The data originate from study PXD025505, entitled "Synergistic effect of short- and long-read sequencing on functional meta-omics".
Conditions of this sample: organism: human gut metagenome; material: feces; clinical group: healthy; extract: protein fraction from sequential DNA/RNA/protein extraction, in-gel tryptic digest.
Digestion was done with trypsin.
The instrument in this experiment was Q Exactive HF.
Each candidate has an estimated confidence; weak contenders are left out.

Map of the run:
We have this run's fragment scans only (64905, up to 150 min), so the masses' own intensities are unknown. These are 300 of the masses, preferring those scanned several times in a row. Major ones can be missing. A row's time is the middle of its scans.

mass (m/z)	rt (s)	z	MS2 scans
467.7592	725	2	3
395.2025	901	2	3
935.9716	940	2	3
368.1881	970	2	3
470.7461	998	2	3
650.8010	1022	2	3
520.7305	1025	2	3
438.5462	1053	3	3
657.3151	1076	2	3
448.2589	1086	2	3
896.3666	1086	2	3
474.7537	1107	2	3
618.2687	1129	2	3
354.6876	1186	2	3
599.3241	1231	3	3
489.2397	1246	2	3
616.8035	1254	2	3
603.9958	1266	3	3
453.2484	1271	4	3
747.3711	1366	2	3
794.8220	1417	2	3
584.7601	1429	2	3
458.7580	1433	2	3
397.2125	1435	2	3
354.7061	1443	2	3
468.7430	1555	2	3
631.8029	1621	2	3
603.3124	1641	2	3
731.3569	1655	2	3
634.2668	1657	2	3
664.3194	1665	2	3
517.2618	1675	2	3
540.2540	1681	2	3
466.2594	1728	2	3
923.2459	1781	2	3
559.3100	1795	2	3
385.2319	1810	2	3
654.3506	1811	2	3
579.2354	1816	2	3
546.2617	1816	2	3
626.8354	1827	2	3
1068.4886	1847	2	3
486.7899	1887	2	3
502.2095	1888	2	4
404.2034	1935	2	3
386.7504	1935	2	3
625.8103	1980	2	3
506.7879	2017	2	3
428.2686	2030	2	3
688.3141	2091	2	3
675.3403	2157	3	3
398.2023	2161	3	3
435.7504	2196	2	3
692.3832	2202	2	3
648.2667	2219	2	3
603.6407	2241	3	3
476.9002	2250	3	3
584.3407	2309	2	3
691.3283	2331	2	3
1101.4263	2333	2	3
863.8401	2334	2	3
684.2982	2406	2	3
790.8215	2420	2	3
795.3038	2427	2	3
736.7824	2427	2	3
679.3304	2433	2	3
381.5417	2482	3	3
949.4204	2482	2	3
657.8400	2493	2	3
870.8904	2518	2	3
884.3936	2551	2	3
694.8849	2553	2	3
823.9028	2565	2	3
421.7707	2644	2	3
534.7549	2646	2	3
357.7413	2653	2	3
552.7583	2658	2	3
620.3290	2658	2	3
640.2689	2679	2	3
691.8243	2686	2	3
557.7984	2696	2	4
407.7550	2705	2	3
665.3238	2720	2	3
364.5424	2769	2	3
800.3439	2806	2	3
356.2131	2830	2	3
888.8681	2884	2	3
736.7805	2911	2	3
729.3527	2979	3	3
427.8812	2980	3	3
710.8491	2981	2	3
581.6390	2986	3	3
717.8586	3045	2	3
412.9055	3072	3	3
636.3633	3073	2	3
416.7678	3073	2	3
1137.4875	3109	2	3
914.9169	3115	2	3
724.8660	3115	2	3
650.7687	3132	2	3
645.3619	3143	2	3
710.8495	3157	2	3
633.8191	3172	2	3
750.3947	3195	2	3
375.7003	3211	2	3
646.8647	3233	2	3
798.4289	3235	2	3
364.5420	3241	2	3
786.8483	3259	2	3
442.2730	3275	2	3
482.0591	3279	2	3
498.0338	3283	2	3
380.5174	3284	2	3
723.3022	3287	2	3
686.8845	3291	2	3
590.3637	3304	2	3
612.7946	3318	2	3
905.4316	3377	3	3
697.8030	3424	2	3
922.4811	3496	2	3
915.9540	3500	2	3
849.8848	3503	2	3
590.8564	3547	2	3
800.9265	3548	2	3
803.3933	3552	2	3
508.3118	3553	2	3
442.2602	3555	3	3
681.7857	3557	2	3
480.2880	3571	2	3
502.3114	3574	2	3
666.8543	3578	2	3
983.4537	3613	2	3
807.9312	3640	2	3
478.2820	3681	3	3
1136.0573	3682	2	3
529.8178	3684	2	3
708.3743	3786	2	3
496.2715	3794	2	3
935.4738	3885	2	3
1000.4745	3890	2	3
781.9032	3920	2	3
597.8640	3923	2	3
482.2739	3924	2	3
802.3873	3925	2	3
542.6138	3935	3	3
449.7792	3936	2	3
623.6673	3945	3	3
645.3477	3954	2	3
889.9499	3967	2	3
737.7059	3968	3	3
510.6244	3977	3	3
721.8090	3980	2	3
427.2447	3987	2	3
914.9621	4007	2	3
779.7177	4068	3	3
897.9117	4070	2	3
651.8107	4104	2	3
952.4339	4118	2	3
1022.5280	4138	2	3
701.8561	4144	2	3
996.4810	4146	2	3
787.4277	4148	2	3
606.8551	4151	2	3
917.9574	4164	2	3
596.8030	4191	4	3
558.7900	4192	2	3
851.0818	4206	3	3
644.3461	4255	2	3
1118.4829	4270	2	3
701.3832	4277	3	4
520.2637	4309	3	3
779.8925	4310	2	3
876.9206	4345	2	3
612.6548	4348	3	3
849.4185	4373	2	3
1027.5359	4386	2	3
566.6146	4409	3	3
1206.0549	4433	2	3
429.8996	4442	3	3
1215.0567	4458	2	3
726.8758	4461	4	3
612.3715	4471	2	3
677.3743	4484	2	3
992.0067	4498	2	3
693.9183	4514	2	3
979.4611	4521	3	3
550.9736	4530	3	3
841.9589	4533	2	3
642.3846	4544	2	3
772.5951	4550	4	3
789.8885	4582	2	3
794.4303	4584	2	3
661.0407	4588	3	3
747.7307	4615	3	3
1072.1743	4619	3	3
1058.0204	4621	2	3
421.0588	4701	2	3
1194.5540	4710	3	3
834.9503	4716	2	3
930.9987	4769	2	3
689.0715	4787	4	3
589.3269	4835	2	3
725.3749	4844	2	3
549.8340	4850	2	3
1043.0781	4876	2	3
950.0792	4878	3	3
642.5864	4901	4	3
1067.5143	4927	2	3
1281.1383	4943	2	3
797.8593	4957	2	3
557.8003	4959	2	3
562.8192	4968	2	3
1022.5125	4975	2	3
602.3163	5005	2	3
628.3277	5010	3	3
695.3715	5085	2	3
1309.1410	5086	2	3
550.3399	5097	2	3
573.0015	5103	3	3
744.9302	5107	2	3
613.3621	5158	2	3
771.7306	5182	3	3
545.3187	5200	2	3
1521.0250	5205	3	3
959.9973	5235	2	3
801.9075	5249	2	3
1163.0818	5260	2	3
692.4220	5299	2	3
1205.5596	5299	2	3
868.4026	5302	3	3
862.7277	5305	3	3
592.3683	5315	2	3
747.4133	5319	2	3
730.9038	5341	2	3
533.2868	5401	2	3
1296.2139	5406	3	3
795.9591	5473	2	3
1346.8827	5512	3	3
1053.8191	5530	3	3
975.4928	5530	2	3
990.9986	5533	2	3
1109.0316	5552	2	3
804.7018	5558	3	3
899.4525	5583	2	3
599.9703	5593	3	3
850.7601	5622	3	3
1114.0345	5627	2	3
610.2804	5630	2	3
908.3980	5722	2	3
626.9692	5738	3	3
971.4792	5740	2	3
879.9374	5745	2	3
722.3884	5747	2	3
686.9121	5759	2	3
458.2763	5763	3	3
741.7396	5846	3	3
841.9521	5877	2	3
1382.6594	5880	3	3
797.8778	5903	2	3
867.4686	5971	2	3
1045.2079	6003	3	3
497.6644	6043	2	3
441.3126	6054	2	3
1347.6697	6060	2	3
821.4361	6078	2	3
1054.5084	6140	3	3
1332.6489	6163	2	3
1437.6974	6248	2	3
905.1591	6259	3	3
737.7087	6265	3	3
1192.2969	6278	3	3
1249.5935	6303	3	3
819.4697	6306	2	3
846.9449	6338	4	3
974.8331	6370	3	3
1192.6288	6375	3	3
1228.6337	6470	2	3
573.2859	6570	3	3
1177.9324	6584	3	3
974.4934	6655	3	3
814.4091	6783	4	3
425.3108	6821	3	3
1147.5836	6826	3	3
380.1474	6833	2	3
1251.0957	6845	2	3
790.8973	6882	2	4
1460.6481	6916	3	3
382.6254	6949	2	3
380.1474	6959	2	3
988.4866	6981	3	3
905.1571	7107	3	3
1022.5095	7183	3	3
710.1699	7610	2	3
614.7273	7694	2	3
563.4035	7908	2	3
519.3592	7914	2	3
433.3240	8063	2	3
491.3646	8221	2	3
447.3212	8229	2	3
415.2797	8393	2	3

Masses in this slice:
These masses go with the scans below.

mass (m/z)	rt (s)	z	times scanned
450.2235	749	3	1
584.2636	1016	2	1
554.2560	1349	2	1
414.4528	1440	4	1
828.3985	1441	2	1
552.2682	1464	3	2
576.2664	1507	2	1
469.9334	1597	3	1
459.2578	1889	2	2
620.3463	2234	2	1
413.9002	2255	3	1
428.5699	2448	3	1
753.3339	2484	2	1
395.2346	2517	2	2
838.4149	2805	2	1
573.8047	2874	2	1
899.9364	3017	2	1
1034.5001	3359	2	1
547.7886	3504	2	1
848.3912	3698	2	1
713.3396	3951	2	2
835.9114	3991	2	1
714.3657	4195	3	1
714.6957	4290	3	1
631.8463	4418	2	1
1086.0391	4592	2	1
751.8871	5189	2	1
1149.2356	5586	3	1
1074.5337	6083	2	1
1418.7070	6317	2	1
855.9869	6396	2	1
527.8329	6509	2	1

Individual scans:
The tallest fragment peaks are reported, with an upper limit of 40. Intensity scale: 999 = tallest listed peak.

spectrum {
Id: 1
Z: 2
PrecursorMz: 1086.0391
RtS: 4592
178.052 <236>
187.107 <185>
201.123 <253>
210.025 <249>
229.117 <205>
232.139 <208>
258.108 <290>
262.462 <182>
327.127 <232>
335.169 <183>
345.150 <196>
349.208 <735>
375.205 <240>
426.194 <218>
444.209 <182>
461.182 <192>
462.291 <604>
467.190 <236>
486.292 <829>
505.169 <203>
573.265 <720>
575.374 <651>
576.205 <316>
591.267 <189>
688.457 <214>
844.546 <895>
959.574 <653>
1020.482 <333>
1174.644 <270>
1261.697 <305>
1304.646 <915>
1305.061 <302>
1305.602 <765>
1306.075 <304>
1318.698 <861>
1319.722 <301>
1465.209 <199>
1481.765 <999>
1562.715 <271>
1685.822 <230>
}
Peaks accounted for:
m/z 349.208: y3 +TTK
m/z 462.291: y4 +I
m/z 575.374: y5 +L
m/z 688.457: y6 +I
m/z 844.546: y8 +GV
m/z 959.574: y9 +N(deam)
m/z 1261.697: y13
m/z 258.108: b3 +DAA
m/z 505.169: b5 +SC(cam)
m/z 576.205: b6 +A
m/z 327.127: b4-H2O
Candidates:
#1 DAASC(cam)AIYGSSGAN(deam)GVILITTK selected as M+1 (probable)

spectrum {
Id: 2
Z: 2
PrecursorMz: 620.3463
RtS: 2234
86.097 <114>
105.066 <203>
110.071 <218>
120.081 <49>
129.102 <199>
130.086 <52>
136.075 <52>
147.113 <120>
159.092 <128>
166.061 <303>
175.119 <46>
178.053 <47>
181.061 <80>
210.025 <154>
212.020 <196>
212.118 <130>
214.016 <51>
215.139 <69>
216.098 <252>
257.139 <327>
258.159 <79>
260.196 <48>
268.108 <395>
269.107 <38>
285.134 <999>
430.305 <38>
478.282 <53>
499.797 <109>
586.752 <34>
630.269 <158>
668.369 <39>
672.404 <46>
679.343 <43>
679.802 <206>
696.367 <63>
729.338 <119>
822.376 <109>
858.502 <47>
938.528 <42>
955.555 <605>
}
Peaks accounted for:
m/z 147.113: y1 +K
m/z 260.196: y2 +L
m/z 430.305: y4 +GI
m/z 672.404: y6 +NQ
m/z 858.502: y8 +SV
m/z 955.555: y9 +P
m/z 478.282: y9(2+)
m/z 285.134: b2 +FH
m/z 129.102: y1-H2O
m/z 130.086: y1-NH3
m/z 938.528: y9-NH3
m/z 257.139: a2
m/z 86.097: L/I immonium
m/z 110.071: H immonium
m/z 120.081: F immonium
Candidates:
#1 FHPSVNQGILK (confident)

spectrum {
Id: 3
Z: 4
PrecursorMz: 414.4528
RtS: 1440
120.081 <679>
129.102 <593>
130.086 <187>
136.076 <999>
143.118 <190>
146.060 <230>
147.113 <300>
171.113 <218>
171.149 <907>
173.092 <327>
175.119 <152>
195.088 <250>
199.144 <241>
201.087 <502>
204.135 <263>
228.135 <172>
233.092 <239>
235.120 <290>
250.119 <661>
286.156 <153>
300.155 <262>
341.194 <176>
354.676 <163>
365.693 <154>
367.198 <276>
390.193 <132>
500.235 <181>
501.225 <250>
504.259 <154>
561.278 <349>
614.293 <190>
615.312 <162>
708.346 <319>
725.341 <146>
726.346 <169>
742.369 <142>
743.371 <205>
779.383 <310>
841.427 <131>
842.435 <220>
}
Peaks accounted for:
m/z 147.113: y1 +K
m/z 204.135: y2 +G
m/z 367.198: y3 +Y
m/z 504.259: y4 +H
m/z 561.278: y5 +G
m/z 708.346: y6 +F
m/z 354.676: y6(2+)
m/z 779.383: y7 +A
m/z 390.193: y7(2+)
m/z 129.102: y1-H2O
m/z 130.086: y1-NH3
m/z 250.119: a2
m/z 143.118: int. AV-CO
m/z 171.113: int. AV
m/z 195.088: int. HG
m/z 228.135: int. GAV
m/z 235.120: int. PH
m/z 500.235: int. PHHGA
m/z 120.081: F immonium
m/z 136.076: Y immonium
Candidates:
#1 NYPHHGAVAFGHYGK (confident)

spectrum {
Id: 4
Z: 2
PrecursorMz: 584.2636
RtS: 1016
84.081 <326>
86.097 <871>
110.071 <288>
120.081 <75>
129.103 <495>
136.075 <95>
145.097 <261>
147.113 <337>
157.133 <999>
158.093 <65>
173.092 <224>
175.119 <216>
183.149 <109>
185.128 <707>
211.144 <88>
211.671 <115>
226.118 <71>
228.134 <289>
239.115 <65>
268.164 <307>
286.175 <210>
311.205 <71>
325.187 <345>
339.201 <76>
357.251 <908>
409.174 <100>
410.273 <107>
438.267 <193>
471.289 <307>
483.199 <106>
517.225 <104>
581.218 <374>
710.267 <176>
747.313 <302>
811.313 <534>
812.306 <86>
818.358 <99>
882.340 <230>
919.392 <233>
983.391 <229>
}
Peaks accounted for:
m/z 147.113: y1 +K
m/z 409.174: y3 +M(ox)D
m/z 581.218: y5 +GD
m/z 710.267: y6 +E
m/z 811.313: y7 +T
m/z 882.340: y8 +A
m/z 983.391: y9 +T
m/z 185.128: b2 +AL
m/z 286.175: b3 +T
m/z 129.103: y1-H2O
m/z 517.225: y5-CH4SO
m/z 747.313: y7-CH4SO
m/z 919.392: y9-CH4SO
m/z 483.199: y9-H2O(2+)
m/z 268.164: b3-H2O
m/z 339.201: b4-H2O
m/z 157.133: a2
m/z 145.097: int. TA-CO
m/z 173.092: int. TA
m/z 84.081: K-NH3 immonium
m/z 86.097: L/I immonium
Candidates:
#1 ALTATEGDM(ox)DK (confident)

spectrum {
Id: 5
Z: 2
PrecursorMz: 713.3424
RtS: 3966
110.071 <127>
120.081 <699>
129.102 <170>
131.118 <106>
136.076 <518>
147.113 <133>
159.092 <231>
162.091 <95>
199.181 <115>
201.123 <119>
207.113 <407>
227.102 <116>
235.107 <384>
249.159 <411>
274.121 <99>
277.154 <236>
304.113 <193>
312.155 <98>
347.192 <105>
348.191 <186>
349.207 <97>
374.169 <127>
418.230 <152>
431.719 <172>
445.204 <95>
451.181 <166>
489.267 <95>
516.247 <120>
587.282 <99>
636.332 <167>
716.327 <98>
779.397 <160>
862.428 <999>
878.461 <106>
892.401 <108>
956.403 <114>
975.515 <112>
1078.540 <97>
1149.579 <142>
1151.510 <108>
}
Peaks accounted for:
m/z 147.113: y1 +K
m/z 347.192: y3 +AE
m/z 418.230: y4 +A
m/z 489.267: y5 +A
m/z 636.332: y6 +F
m/z 862.428: y8 +PE
m/z 431.719: y8(2+)
m/z 975.515: y9 +L
m/z 235.107: b2 +FS
m/z 451.181: b4 +TD
m/z 129.102: y1-H2O
m/z 207.113: a2
m/z 227.102: int. PE
m/z 304.113: int. STD
m/z 374.169: int. PEF
m/z 445.204: int. PEFA
m/z 516.247: int. PEFAA
m/z 587.282: int. PEFAAA
m/z 120.081: F immonium
Candidates:
#1 FSTDLPEFAAAEK (probable)

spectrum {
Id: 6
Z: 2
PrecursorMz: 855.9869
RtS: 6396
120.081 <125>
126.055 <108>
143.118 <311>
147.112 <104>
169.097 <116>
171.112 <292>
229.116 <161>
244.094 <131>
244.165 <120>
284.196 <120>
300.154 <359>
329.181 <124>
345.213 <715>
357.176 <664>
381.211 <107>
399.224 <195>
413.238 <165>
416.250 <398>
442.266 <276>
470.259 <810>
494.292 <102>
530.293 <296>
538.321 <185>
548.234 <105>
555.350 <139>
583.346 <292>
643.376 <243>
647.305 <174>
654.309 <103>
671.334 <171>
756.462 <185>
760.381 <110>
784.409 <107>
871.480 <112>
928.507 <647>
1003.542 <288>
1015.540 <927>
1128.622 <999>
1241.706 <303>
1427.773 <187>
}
Peaks accounted for:
m/z 147.112: y1 +K
m/z 345.213: y3 +PT
m/z 416.250: y4 +A
m/z 530.293: y5 +N
m/z 643.376: y6 +L
m/z 756.462: y7 +I
m/z 871.480: y8 +D
m/z 928.507: y9 +G
m/z 1015.540: y10 +S
m/z 1128.622: y11 +L
m/z 1241.706: y12 +I
m/z 1427.773: y14 +DA
m/z 171.112: b2 +GI
m/z 284.196: b3 +I
m/z 399.224: b4 +D
m/z 470.259: b5 +A
m/z 583.346: b6 +I
m/z 381.211: b4-H2O
m/z 143.118: a2
m/z 442.266: a5
m/z 555.350: a6
m/z 169.097: int. AP
m/z 229.116: int. ID
m/z 300.154: int. IDA
m/z 413.238: int. IIDA
Candidates:
#1 GIIDAILSGDILNAPTK (confident)

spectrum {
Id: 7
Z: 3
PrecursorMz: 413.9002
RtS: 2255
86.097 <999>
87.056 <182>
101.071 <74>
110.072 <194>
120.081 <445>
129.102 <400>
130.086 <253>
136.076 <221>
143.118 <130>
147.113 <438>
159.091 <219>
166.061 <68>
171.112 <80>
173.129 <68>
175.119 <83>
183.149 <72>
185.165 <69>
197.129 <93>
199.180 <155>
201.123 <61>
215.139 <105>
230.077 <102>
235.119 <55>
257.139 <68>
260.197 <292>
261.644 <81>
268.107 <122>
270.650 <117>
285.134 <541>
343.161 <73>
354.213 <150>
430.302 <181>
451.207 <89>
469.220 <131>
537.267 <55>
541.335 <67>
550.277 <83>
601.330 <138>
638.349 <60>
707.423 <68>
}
Same neutral mass as scan 2, at another charge and at about the same time. Recurring here: scan 2's b2, y1, y2 and y4.
Peaks accounted for:
m/z 147.113: y1 +K
m/z 260.197: y2 +L
m/z 430.302: y4 +GI
m/z 285.134: b2 +FH
m/z 469.220: b4 +PS
m/z 129.102: y1-H2O
m/z 130.086: y1-NH3
m/z 541.335: y5-NH3
m/z 451.207: b4-H2O
m/z 550.277: b5-H2O
m/z 257.139: a2
m/z 143.118: int. GI-CO
m/z 171.112: int. GI
m/z 235.119: int. HP
m/z 86.097: L/I immonium
m/z 87.056: N immonium
m/z 101.071: Q immonium
m/z 110.072: H immonium
m/z 120.081: F immonium
Candidates:
#1 FHPSVNQGILK (confident)

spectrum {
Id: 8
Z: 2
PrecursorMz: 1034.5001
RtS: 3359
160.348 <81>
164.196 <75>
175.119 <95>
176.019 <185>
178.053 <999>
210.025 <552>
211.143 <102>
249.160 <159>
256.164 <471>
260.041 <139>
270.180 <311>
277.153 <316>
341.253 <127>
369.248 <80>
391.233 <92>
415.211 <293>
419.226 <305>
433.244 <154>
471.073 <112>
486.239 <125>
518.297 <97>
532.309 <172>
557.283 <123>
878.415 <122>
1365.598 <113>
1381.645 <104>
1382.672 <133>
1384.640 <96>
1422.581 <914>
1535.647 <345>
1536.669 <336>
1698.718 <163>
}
Peaks accounted for:
m/z 415.211: y3 +HMK
m/z 557.283: y5 +AA
m/z 878.415: y8 +GYT
m/z 1422.581: y13
m/z 256.164: b3 +VGV
m/z 369.248: b4 +I
m/z 532.309: b5 +Y
m/z 341.253: a4
m/z 270.180: int. GVI
m/z 433.244: int. GVIY
Candidates:
#1 VGVIYIGDENEGYTAAHMK selected as M+1 (probable)

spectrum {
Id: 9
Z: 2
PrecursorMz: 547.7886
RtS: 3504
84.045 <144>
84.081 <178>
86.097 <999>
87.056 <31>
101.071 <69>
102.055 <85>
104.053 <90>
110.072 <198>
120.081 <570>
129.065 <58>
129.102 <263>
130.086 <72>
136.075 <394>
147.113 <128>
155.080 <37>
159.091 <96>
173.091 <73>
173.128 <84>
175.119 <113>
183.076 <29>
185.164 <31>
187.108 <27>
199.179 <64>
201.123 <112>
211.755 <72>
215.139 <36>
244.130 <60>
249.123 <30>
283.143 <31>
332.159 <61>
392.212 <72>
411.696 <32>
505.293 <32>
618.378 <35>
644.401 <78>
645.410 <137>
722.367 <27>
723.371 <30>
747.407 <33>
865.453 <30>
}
Peaks accounted for:
m/z 147.113: y1 +K
m/z 392.212: y4 +TGS
m/z 505.293: y5 +L
m/z 618.378: y6 +L
m/z 129.102: y1-H2O
m/z 130.086: y1-NH3
m/z 183.076: b2-H2O
m/z 102.055: a1
m/z 173.091: a2
m/z 215.139: int. LT
m/z 84.045: E-H2O immonium
m/z 84.081: K-NH3 immonium
m/z 86.097: L/I immonium
m/z 120.081: F immonium
Candidates:
#1 EAFELLTGSK (probable)

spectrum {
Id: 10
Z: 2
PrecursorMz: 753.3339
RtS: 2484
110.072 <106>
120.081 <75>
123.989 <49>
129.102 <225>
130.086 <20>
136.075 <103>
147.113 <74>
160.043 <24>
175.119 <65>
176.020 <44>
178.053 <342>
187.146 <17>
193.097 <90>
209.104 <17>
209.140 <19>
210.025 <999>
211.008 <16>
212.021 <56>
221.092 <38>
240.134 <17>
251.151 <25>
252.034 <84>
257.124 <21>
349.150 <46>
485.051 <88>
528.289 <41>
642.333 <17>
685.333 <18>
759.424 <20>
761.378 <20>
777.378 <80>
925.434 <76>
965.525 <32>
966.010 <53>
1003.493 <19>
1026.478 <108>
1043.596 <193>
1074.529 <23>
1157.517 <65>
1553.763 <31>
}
Peaks accounted for:
m/z 175.119: y1 +R
m/z 925.434: y8
m/z 1026.478: y9 +T
m/z 1157.517: y10 +M
m/z 221.092: b2 +GY
m/z 349.150: b3 +Q
m/z 193.097: a2
m/z 136.075: Y immonium
Candidates:
#1 GYQMTSTVNDAYR (probable)

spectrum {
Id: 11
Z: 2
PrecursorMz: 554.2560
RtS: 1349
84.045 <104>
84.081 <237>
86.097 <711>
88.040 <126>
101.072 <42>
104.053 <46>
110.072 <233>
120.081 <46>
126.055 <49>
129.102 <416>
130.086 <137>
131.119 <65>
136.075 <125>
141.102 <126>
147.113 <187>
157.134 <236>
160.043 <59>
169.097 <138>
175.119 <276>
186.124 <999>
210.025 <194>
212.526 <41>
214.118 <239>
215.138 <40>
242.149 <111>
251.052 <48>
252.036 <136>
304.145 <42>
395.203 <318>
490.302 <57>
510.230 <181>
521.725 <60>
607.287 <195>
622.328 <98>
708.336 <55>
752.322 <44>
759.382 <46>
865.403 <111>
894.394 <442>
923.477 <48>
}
Peaks accounted for:
m/z 175.119: y1 +R
m/z 395.203: y3 +GY
m/z 510.230: y4 +N(deam)
m/z 607.287: y5 +P
m/z 304.145: y5(2+)
m/z 708.336: y6 +T
m/z 894.394: y8 +GE
m/z 214.118: b2 +NV
m/z 752.322: b8-H2O
m/z 186.124: a2
m/z 84.045: E-H2O immonium
m/z 136.075: Y immonium
Candidates:
#1 NVGETPN(deam)GYR (confident)

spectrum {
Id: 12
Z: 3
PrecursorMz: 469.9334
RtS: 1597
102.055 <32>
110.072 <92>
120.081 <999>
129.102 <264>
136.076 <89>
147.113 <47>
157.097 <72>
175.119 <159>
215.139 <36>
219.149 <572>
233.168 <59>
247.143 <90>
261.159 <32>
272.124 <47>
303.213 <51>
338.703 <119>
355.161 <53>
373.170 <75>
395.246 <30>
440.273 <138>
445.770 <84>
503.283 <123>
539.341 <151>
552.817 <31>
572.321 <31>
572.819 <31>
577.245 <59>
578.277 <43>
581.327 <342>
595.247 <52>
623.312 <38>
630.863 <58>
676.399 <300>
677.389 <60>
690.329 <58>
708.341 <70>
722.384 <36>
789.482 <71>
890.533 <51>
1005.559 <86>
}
Peaks accounted for:
m/z 175.119: y1 +R
m/z 890.533: b8
m/z 445.770: b8(2+)
m/z 1005.559: b9 +D
m/z 503.283: b9(2+)
m/z 552.817: b10(2+) +V
m/z 272.124: b3-H2O
m/z 102.055: E immonium
m/z 120.081: F immonium
Candidates:
#1 TSTLVLFKDVER (probable)

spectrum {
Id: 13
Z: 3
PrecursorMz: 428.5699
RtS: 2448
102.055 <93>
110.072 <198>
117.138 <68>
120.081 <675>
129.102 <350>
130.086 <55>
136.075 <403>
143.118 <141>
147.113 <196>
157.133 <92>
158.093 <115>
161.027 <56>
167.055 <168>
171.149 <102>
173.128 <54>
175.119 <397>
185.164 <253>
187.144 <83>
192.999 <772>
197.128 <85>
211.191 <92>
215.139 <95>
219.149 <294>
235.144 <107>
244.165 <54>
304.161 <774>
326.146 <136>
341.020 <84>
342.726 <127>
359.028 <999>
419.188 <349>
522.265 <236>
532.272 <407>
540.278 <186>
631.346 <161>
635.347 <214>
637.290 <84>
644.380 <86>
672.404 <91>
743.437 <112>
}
Peaks accounted for:
m/z 175.119: y1 +R
m/z 304.161: y2 +E
m/z 419.188: y3 +D
m/z 532.272: y4 +L
m/z 631.346: y5 +V
m/z 326.146: b3 +TSH
m/z 540.278: b5 +IT
m/z 158.093: y1-NH3
m/z 522.265: b5-H2O
m/z 635.347: b6-H2O
m/z 102.055: E immonium
m/z 110.072: H immonium
Candidates:
#1 TSHITIVLDER (confident)

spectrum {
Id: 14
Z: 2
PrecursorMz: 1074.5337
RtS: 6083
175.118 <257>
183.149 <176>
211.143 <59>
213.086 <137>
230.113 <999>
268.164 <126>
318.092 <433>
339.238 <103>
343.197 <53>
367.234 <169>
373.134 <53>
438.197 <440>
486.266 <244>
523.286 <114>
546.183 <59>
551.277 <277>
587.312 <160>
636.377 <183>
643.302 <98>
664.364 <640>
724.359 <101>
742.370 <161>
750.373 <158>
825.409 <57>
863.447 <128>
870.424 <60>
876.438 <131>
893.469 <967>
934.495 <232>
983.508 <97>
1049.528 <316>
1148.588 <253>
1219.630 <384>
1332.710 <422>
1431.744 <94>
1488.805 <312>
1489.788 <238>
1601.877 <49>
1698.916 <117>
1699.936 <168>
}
Peaks accounted for:
m/z 175.118: y1 +R
m/z 486.266: y4 +PVD
m/z 587.312: y5 +T
m/z 750.373: y6 +Y
m/z 934.495: y8 +AI
m/z 1049.528: y9 +D
m/z 1148.588: y10 +V
m/z 1219.630: y11 +A
m/z 1332.710: y12 +L
m/z 1488.805: y14 +GV
m/z 1601.877: y15 +I
m/z 1698.916: y16 +P
m/z 318.092: b3 +SDD
m/z 546.183: b5 +MP
m/z 268.164: int. PIG
m/z 367.234: int. PIGV
Candidates:
#1 SDDMPIGVLAVDAIYTPVDR selected as M+1 (confident)

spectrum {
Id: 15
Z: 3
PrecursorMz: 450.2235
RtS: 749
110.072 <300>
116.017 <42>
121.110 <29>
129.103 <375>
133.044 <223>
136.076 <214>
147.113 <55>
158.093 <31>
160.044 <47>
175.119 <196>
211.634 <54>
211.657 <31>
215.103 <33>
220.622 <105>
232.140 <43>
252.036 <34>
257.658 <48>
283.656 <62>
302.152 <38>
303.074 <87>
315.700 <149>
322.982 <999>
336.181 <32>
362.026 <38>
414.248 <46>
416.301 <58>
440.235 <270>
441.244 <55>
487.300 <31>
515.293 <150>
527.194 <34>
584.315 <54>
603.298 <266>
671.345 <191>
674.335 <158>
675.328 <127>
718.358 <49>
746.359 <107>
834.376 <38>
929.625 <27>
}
Peaks accounted for:
m/z 175.119: y1 +R
m/z 440.235: y3 +HQ
m/z 220.622: y3(2+)
m/z 603.298: y4 +Y
m/z 302.152: y4(2+)
m/z 674.335: y5 +A
m/z 834.376: y6 +C(cam)
m/z 414.248: b4
m/z 515.293: b5 +T
m/z 675.328: b6 +C(cam)
m/z 746.359: b7 +A
m/z 158.093: y1-NH3
m/z 487.300: a5
m/z 110.072: H immonium
m/z 133.044: C(cam) immonium
m/z 136.076: Y immonium
Candidates:
#1 RVTGTC(cam)AYHQR (confident)

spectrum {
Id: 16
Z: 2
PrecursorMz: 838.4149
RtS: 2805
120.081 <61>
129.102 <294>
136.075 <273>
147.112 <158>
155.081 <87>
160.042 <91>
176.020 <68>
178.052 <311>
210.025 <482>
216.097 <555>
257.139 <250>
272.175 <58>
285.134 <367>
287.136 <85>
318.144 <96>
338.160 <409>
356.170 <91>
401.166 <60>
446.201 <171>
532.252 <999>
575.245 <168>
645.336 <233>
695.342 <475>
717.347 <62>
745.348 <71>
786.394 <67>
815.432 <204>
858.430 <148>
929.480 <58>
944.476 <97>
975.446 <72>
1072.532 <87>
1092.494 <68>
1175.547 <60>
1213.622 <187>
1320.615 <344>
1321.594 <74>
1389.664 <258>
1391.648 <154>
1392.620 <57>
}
Peaks accounted for:
m/z 147.112: y1 +K
m/z 532.252: y5
m/z 645.336: y6 +I
m/z 815.432: y8 +GI
m/z 944.476: y9 +E
m/z 1072.532: y10 +Q
m/z 1389.664: y13 +PGY
m/z 695.342: y13(2+)
m/z 216.097: b2 +SQ
m/z 287.136: b3 +A
m/z 129.102: y1-H2O
m/z 786.394: y15-NH3(2+)
m/z 155.081: int. PG
m/z 318.144: int. PGY
m/z 446.201: int. PGYQ
m/z 575.245: int. PGYQE
m/z 136.075: Y immonium
Candidates:
#1 SQAPGYQEGIIPC(cam)GAK (probable)

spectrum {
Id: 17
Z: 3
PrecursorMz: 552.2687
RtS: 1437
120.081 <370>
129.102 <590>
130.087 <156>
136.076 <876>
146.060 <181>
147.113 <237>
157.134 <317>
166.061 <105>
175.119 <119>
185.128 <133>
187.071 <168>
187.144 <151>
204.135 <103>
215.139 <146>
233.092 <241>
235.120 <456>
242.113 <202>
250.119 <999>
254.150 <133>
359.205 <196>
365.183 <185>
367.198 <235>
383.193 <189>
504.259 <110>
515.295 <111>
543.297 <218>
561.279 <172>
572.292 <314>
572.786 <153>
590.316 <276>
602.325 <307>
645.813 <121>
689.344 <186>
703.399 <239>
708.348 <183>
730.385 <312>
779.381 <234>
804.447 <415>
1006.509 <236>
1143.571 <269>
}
The same neutral mass as scan 3, at another charge and at about the same time. Shared peaks include scan 3's y1, y2, y3, y4, y5, y6 and y7.
Peaks accounted for:
m/z 147.113: y1 +K
m/z 204.135: y2 +G
m/z 367.198: y3 +Y
m/z 504.259: y4 +H
m/z 561.279: y5 +G
m/z 708.348: y6 +F
m/z 779.381: y7 +A
m/z 1006.509: y10 +GAV
m/z 1143.571: y11 +H
m/z 572.292: y11(2+)
m/z 689.344: y13(2+) +PH
m/z 129.102: y1-H2O
m/z 130.087: y1-NH3
m/z 250.119: a2
m/z 235.120: int. PH
m/z 120.081: F immonium
m/z 136.076: Y immonium
Candidates:
#1 NYPHHGAVAFGHYGK (confident)

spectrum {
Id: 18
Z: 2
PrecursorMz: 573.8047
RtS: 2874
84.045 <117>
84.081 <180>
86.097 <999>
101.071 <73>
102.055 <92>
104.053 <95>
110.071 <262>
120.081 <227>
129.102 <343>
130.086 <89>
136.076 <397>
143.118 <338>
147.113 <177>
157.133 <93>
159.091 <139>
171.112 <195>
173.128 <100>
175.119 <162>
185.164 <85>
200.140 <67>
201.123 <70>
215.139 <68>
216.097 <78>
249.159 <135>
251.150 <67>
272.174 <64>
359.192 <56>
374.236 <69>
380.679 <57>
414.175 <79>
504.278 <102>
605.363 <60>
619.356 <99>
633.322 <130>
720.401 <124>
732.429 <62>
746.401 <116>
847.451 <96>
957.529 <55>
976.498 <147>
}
Peaks accounted for:
m/z 175.119: y1 +R
m/z 504.278: y4 +DTL
m/z 633.322: y5 +E
m/z 746.401: y6 +L
m/z 847.451: y7 +T
m/z 976.498: y8 +E
m/z 171.112: b2 +AV
m/z 143.118: a2
m/z 84.045: E-H2O immonium
m/z 86.097: L/I immonium
m/z 102.055: E immonium
Candidates:
#1 AVETLEDTLR (confident)

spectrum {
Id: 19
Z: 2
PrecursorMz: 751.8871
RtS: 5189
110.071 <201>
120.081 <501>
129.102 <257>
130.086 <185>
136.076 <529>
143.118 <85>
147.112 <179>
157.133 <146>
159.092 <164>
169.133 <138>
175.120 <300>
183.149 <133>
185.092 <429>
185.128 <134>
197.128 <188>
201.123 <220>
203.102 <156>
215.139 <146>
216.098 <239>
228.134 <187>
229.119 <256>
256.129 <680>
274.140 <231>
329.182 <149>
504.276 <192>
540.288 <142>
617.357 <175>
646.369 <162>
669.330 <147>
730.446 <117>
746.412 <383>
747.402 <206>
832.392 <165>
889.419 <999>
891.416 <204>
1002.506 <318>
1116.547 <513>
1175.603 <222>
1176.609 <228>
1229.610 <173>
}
Peaks accounted for:
m/z 175.120: y1 +R
m/z 540.288: y4 +AFF
m/z 669.330: y5 +E
m/z 832.392: y6 +Y
m/z 889.419: y7 +G
m/z 1002.506: y8 +L
m/z 1116.547: y9 +N
m/z 1229.610: y10 +L
m/z 203.102: b2 +TT
m/z 274.140: b3 +A
m/z 185.092: b2-H2O
m/z 256.129: b3-H2O
m/z 157.133: int. AL-CO
m/z 185.128: int. AL
m/z 228.134: int. LN
m/z 120.081: F immonium
m/z 136.076: Y immonium
Candidates:
#1 TTALNLGYEAFFR (confident)

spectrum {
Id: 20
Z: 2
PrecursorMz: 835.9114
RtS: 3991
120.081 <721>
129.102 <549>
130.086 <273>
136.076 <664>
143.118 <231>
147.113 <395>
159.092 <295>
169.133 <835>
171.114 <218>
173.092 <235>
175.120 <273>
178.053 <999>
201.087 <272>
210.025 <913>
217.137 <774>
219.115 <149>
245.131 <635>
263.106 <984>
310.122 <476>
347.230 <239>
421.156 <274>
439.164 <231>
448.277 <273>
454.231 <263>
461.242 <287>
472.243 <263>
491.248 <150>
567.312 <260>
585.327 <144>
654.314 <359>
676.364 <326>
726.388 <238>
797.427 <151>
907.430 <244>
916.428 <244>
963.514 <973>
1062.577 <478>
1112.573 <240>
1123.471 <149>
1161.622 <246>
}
Peaks accounted for:
m/z 147.113: y1 +K
m/z 726.388: y6
m/z 797.427: y7 +A
m/z 1112.573: y10 +SDL
m/z 245.131: b2 +LM
m/z 129.102: y1-H2O
m/z 130.086: y1-NH3
m/z 217.137: a2
m/z 136.076: Y immonium
Candidates:
#1 LMAENSDLAMTYAIK (probable)

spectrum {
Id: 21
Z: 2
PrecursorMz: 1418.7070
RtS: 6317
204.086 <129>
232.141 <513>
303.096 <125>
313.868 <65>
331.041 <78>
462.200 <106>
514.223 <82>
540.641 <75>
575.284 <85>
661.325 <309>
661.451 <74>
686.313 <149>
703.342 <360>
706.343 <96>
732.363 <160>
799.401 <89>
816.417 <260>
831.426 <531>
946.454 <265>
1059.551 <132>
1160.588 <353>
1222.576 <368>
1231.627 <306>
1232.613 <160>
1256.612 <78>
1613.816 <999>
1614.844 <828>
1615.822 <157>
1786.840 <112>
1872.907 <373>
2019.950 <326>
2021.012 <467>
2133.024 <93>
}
Peaks accounted for:
m/z 232.141: y2 +GR
m/z 661.325: y7
m/z 732.363: y8 +A
m/z 831.426: y9 +V
m/z 946.454: y10 +D
m/z 1059.551: y11 +L
m/z 1160.588: y12 +T
m/z 1231.627: y13 +A
m/z 1613.816: y16 +PVW
m/z 1872.907: y19 +SGD
m/z 2019.950: y20 +F
m/z 2133.024: y21 +L
m/z 575.284: b5
m/z 703.342: b6 +Q
m/z 816.417: b7 +L
m/z 1222.576: b11
m/z 686.313: b6-NH3
m/z 799.401: b7-NH3
m/z 462.200: int. PSYN
Candidates:
#1 IPSYNQLFSGDPVWATLDVAGTGVDGR selected as M+1 (confident)

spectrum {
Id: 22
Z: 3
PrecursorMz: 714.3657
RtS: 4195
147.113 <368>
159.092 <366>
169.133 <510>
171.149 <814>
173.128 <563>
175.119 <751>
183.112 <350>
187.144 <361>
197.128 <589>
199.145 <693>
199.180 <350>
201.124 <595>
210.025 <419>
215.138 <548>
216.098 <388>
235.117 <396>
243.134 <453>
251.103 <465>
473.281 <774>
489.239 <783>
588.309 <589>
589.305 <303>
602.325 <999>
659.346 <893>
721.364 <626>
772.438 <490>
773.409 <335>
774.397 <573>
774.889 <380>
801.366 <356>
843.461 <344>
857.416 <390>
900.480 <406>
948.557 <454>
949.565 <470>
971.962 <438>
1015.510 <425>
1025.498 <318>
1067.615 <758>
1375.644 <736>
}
Peaks accounted for:
m/z 175.119: y1 +R
m/z 721.364: y7
m/z 1375.644: y13
m/z 971.962: y18(2+)
m/z 199.145: b2 +VV
m/z 171.149: a2
Candidates:
#1 VVVFSPHPDDDVISMGGTLR (unlikely)
#2 VVVFSPHPDDDVISMGGTIR (unlikely)

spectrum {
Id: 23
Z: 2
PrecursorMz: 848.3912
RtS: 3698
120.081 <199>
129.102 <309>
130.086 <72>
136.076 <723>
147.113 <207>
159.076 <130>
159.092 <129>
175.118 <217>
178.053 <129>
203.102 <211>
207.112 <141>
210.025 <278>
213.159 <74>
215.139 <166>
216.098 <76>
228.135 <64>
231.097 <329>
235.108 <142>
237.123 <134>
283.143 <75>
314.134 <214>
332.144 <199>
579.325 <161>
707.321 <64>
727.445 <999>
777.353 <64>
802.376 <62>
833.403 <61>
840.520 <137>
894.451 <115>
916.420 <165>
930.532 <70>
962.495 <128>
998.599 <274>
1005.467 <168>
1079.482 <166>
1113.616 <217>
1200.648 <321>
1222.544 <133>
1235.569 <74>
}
Peaks accounted for: none
Candidates: no reliable match

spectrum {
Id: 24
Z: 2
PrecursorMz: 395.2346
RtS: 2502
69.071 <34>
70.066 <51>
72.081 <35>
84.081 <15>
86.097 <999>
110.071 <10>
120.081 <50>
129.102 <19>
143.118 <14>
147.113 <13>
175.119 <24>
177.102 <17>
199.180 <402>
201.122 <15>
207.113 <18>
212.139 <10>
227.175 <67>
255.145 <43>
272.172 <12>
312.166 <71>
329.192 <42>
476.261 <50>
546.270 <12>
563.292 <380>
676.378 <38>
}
Peaks accounted for:
m/z 175.119: y1 +R
m/z 272.172: y2 +P
m/z 329.192: y3 +G
m/z 476.261: y4 +F
m/z 563.292: y5 +S
m/z 676.378: y6 +I
m/z 227.175: b2 +II
m/z 255.145: y2-NH3
m/z 312.166: y3-NH3
m/z 546.270: y5-NH3
m/z 199.180: a2
m/z 201.122: int. IS
m/z 70.066: P immonium
m/z 86.097: L/I immonium
m/z 120.081: F immonium
Candidates:
#1 IISFGPR (confident)

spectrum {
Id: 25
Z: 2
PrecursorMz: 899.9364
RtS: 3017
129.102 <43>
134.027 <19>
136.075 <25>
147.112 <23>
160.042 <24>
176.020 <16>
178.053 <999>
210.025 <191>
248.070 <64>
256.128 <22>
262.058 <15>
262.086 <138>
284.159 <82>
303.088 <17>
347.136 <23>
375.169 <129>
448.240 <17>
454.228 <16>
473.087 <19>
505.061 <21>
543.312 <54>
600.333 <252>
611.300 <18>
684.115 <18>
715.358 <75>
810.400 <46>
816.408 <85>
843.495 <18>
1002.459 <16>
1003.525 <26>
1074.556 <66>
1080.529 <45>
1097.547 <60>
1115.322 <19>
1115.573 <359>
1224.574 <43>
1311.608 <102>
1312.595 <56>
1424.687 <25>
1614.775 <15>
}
Peaks accounted for:
m/z 147.112: y1 +K
m/z 448.240: y4 +TAE
m/z 611.300: y5 +Y
m/z 810.400: y7 +AQ
m/z 1080.529: y10 +GNV
m/z 1224.574: y12 +GS
m/z 1311.608: y13 +S
m/z 1424.687: y14 +I
m/z 262.086: b2 +TC(cam)
m/z 375.169: b3 +L
m/z 129.102: y1-H2O
m/z 136.075: Y immonium
Candidates:
#1 TC(cam)LISGSGNVAQYTAEK (confident)

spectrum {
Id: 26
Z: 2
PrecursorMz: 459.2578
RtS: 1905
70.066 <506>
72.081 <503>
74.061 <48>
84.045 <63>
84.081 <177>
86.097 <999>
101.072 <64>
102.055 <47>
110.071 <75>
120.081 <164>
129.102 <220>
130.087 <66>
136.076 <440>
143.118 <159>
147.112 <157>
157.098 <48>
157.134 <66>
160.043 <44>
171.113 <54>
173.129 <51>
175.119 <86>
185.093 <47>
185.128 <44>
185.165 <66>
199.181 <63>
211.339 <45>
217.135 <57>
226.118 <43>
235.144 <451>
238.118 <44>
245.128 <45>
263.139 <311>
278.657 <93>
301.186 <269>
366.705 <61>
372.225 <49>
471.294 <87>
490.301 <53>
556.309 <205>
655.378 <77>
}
Peaks accounted for:
m/z 147.112: y1 +K
m/z 301.186: y3 +PG
m/z 372.225: y4 +A
m/z 556.309: y6 +PS
m/z 278.657: y6(2+)
m/z 655.378: y7 +V
m/z 263.139: b2 +YV
m/z 129.102: y1-H2O
m/z 130.087: y1-NH3
m/z 245.128: b2-H2O
m/z 235.144: a2
m/z 157.098: int. PS-CO
m/z 185.093: int. PS
m/z 226.118: int. APG
m/z 70.066: P immonium
m/z 72.081: V immonium
m/z 84.081: K-NH3 immonium
m/z 136.076: Y immonium
Candidates:
#1 YVVPSAPGK (confident)

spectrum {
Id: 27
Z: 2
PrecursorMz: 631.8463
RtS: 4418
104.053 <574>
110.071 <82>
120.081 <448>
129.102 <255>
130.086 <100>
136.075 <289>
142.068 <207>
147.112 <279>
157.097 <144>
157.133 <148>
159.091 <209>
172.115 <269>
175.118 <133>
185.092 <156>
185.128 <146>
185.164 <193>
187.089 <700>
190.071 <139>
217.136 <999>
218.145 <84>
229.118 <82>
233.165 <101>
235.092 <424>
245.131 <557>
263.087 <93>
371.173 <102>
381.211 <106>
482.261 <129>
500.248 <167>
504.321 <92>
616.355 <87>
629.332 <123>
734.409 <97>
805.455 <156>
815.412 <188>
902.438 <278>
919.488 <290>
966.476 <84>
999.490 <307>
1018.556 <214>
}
Peaks accounted for:
m/z 147.112: y1 +K
m/z 504.321: y4 +MLI
m/z 734.409: y6 +TE
m/z 919.488: y8 +NA
m/z 1018.556: y9 +V
m/z 245.131: b2 +ML
m/z 129.102: y1-H2O
m/z 130.086: y1-NH3
m/z 217.136: a2
m/z 104.053: M immonium
Candidates:
#1 MLVNATEMLIK (possible)
#2 MLVNATEMLLK (possible)

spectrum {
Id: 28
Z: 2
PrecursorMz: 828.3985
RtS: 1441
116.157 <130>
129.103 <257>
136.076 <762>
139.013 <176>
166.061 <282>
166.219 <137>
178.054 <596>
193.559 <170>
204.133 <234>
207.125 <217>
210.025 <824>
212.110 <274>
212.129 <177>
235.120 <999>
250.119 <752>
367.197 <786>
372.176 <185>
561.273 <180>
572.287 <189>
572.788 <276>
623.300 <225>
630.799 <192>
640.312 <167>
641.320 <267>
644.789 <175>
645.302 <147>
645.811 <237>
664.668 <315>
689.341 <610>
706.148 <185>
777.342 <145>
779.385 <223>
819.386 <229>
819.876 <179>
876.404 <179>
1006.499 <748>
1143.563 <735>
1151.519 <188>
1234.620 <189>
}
Peaks accounted for:
m/z 204.133: y2 +GK
m/z 367.197: y3 +Y
m/z 561.273: y5 +GH
m/z 779.385: y7 +AF
m/z 1006.499: y10 +GAV
m/z 1143.563: y11 +H
m/z 572.287: y11(2+)
m/z 689.341: y13(2+) +PH
m/z 777.342: b7
m/z 876.404: b8 +V
m/z 1151.519: b11 +AFG
m/z 644.789: b12(2+) +H
m/z 129.103: y1-H2O
m/z 250.119: a2
m/z 819.386: prec-NH3(2+)
m/z 372.176: int. PHH
m/z 136.076: Y immonium
m/z 572.788: y11(2+) 13C
Candidates:
#1 NYPHHGAVAFGHYGK selected as M+1 (confident)

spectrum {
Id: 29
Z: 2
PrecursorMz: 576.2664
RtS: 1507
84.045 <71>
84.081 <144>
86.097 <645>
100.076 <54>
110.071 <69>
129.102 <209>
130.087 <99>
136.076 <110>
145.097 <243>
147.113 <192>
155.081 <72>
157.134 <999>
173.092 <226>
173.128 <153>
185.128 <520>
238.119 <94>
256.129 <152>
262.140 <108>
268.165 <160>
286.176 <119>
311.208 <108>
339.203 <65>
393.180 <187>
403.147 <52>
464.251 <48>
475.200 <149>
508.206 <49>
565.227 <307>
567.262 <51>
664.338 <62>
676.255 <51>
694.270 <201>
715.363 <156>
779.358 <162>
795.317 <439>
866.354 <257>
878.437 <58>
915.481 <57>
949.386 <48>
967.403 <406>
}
Relative to scan 4, the neutral mass is about 15.99 Da lighter. Recurring here: that scan's b2, b3 and y1. Shifted by that mass: scan 4's y3 to 393.180, y5 to 565.227, y6 to 694.270, y7 to 795.317, y8 to 866.354.
Peaks accounted for:
m/z 147.113: y1 +K
m/z 262.140: y2 +D
m/z 393.180: y3 +M
m/z 508.206: y4 +D
m/z 565.227: y5 +G
m/z 694.270: y6 +E
m/z 795.317: y7 +T
m/z 866.354: y8 +A
m/z 967.403: y9 +T
m/z 185.128: b2 +AL
m/z 286.176: b3 +T
m/z 129.102: y1-H2O
m/z 130.087: y1-NH3
m/z 676.255: y6-H2O
m/z 949.386: y9-H2O
m/z 475.200: y9-H2O(2+)
m/z 268.165: b3-H2O
m/z 339.203: b4-H2O
m/z 157.134: a2
m/z 567.262: prec-H2O(2+)
m/z 145.097: int. TA-CO
m/z 155.081: int. TA-H2O
m/z 173.092: int. TA
m/z 403.147: int. TEGD
m/z 84.045: E-H2O immonium
m/z 84.081: K-NH3 immonium
m/z 86.097: L/I immonium
Candidates:
#1 ALTATEGDMDK (confident)

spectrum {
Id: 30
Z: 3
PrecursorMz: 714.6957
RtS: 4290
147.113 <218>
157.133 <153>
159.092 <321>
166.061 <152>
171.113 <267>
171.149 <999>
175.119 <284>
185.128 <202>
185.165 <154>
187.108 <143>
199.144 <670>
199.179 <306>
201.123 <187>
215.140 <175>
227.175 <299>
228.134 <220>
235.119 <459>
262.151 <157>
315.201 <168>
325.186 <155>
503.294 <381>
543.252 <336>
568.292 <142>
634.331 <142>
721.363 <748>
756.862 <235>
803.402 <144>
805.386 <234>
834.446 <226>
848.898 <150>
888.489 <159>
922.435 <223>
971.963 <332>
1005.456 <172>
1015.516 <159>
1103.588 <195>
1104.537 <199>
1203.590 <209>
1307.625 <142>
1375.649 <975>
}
Peaks accounted for:
m/z 175.119: y1 +R
m/z 503.294: y5
m/z 634.331: y6 +M
m/z 721.363: y7 +S
m/z 834.446: y8 +I
m/z 1375.649: y13
m/z 756.862: y14(2+) +H
m/z 805.386: y15(2+) +P
m/z 848.898: y16(2+) +S
m/z 922.435: y17(2+) +F
m/z 971.963: y18(2+) +V
m/z 199.144: b2 +VV
m/z 1307.625: b12
m/z 171.149: a2
m/z 201.123: int. IS
m/z 215.140: int. TL
m/z 235.119: int. PH
Candidates:
#1 VVVFSPHPDDDVISMGGTLR selected as M+1 (possible)
#2 VVVFSPHPDDDVISMGGTIR selected as M+1 (possible)

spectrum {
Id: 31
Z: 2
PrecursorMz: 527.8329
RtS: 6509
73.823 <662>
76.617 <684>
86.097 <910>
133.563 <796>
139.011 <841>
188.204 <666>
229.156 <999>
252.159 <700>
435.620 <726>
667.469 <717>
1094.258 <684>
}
Peaks accounted for:
m/z 229.156: y2 +LP
m/z 86.097: L/I immonium
Candidates:
#1 TSKPILVSLP (unlikely)

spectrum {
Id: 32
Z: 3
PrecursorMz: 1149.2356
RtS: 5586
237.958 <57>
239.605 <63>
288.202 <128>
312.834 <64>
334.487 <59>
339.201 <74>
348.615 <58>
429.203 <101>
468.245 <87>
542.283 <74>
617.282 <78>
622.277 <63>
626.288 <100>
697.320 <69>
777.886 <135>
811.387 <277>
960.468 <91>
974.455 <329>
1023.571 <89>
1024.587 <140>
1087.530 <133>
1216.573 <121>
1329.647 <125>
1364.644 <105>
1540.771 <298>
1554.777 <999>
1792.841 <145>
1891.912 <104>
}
Peaks accounted for:
m/z 288.202: y2 +LR
m/z 811.387: y7
m/z 974.455: y8 +Y
m/z 1087.530: y9 +I
m/z 1216.573: y10 +E
m/z 1329.647: y11 +L
m/z 1554.777: y13 +PQ
m/z 777.886: y13(2+)
m/z 626.288: b12(2+)
m/z 1364.644: b13 +I
m/z 1792.841: b17
m/z 1891.912: b18 +V
m/z 617.282: b12-H2O(2+)
m/z 339.201: int. PQL
m/z 468.245: int. PQLE
Candidates:
#1 VLGMTPDHQGNTIIEADVPQLEIYGYSTDLR (probable)

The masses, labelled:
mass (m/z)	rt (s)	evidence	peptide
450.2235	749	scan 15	RVTGTC(cam)AYHQR
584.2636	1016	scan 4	ALTATEGDM(ox)DK
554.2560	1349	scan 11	NVGETPN(deam)GYR
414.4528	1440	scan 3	NYPHHGAVAFGHYGK
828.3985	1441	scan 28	NYPHHGAVAFGHYGK selected as M+1
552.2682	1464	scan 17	NYPHHGAVAFGHYGK
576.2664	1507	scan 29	ALTATEGDMDK
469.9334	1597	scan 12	TSTLVLFKDVER
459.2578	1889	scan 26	YVVPSAPGK
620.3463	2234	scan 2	FHPSVNQGILK
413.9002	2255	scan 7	FHPSVNQGILK
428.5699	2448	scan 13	TSHITIVLDER
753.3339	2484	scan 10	GYQMTSTVNDAYR
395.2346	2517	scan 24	IISFGPR
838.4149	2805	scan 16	SQAPGYQEGIIPC(cam)GAK
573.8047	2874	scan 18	AVETLEDTLR
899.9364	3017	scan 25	TC(cam)LISGSGNVAQYTAEK
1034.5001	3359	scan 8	VGVIYIGDENEGYTAAHMK selected as M+1
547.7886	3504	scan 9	EAFELLTGSK
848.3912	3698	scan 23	unlabelled
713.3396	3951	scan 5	FSTDLPEFAAAEK
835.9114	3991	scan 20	LMAENSDLAMTYAIK
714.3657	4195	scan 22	VVVFSPHPDDDVISMGGTLR (only a guess)
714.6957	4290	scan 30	VVVFSPHPDDDVISMGGTLR selected as M+1 (I or L uncertain)
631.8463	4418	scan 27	MLVNATEMLIK (I or L uncertain)
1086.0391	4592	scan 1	DAASC(cam)AIYGSSGAN(deam)GVILITTK selected as M+1
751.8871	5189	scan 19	TTALNLGYEAFFR
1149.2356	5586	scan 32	VLGMTPDHQGNTIIEADVPQLEIYGYSTDLR
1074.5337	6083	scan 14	SDDMPIGVLAVDAIYTPVDR selected as M+1
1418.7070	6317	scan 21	IPSYNQLFSGDPVWATLDVAGTGVDGR selected as M+1
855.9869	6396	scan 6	GIIDAILSGDILNAPTK
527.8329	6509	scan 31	TSKPILVSLP (only a guess)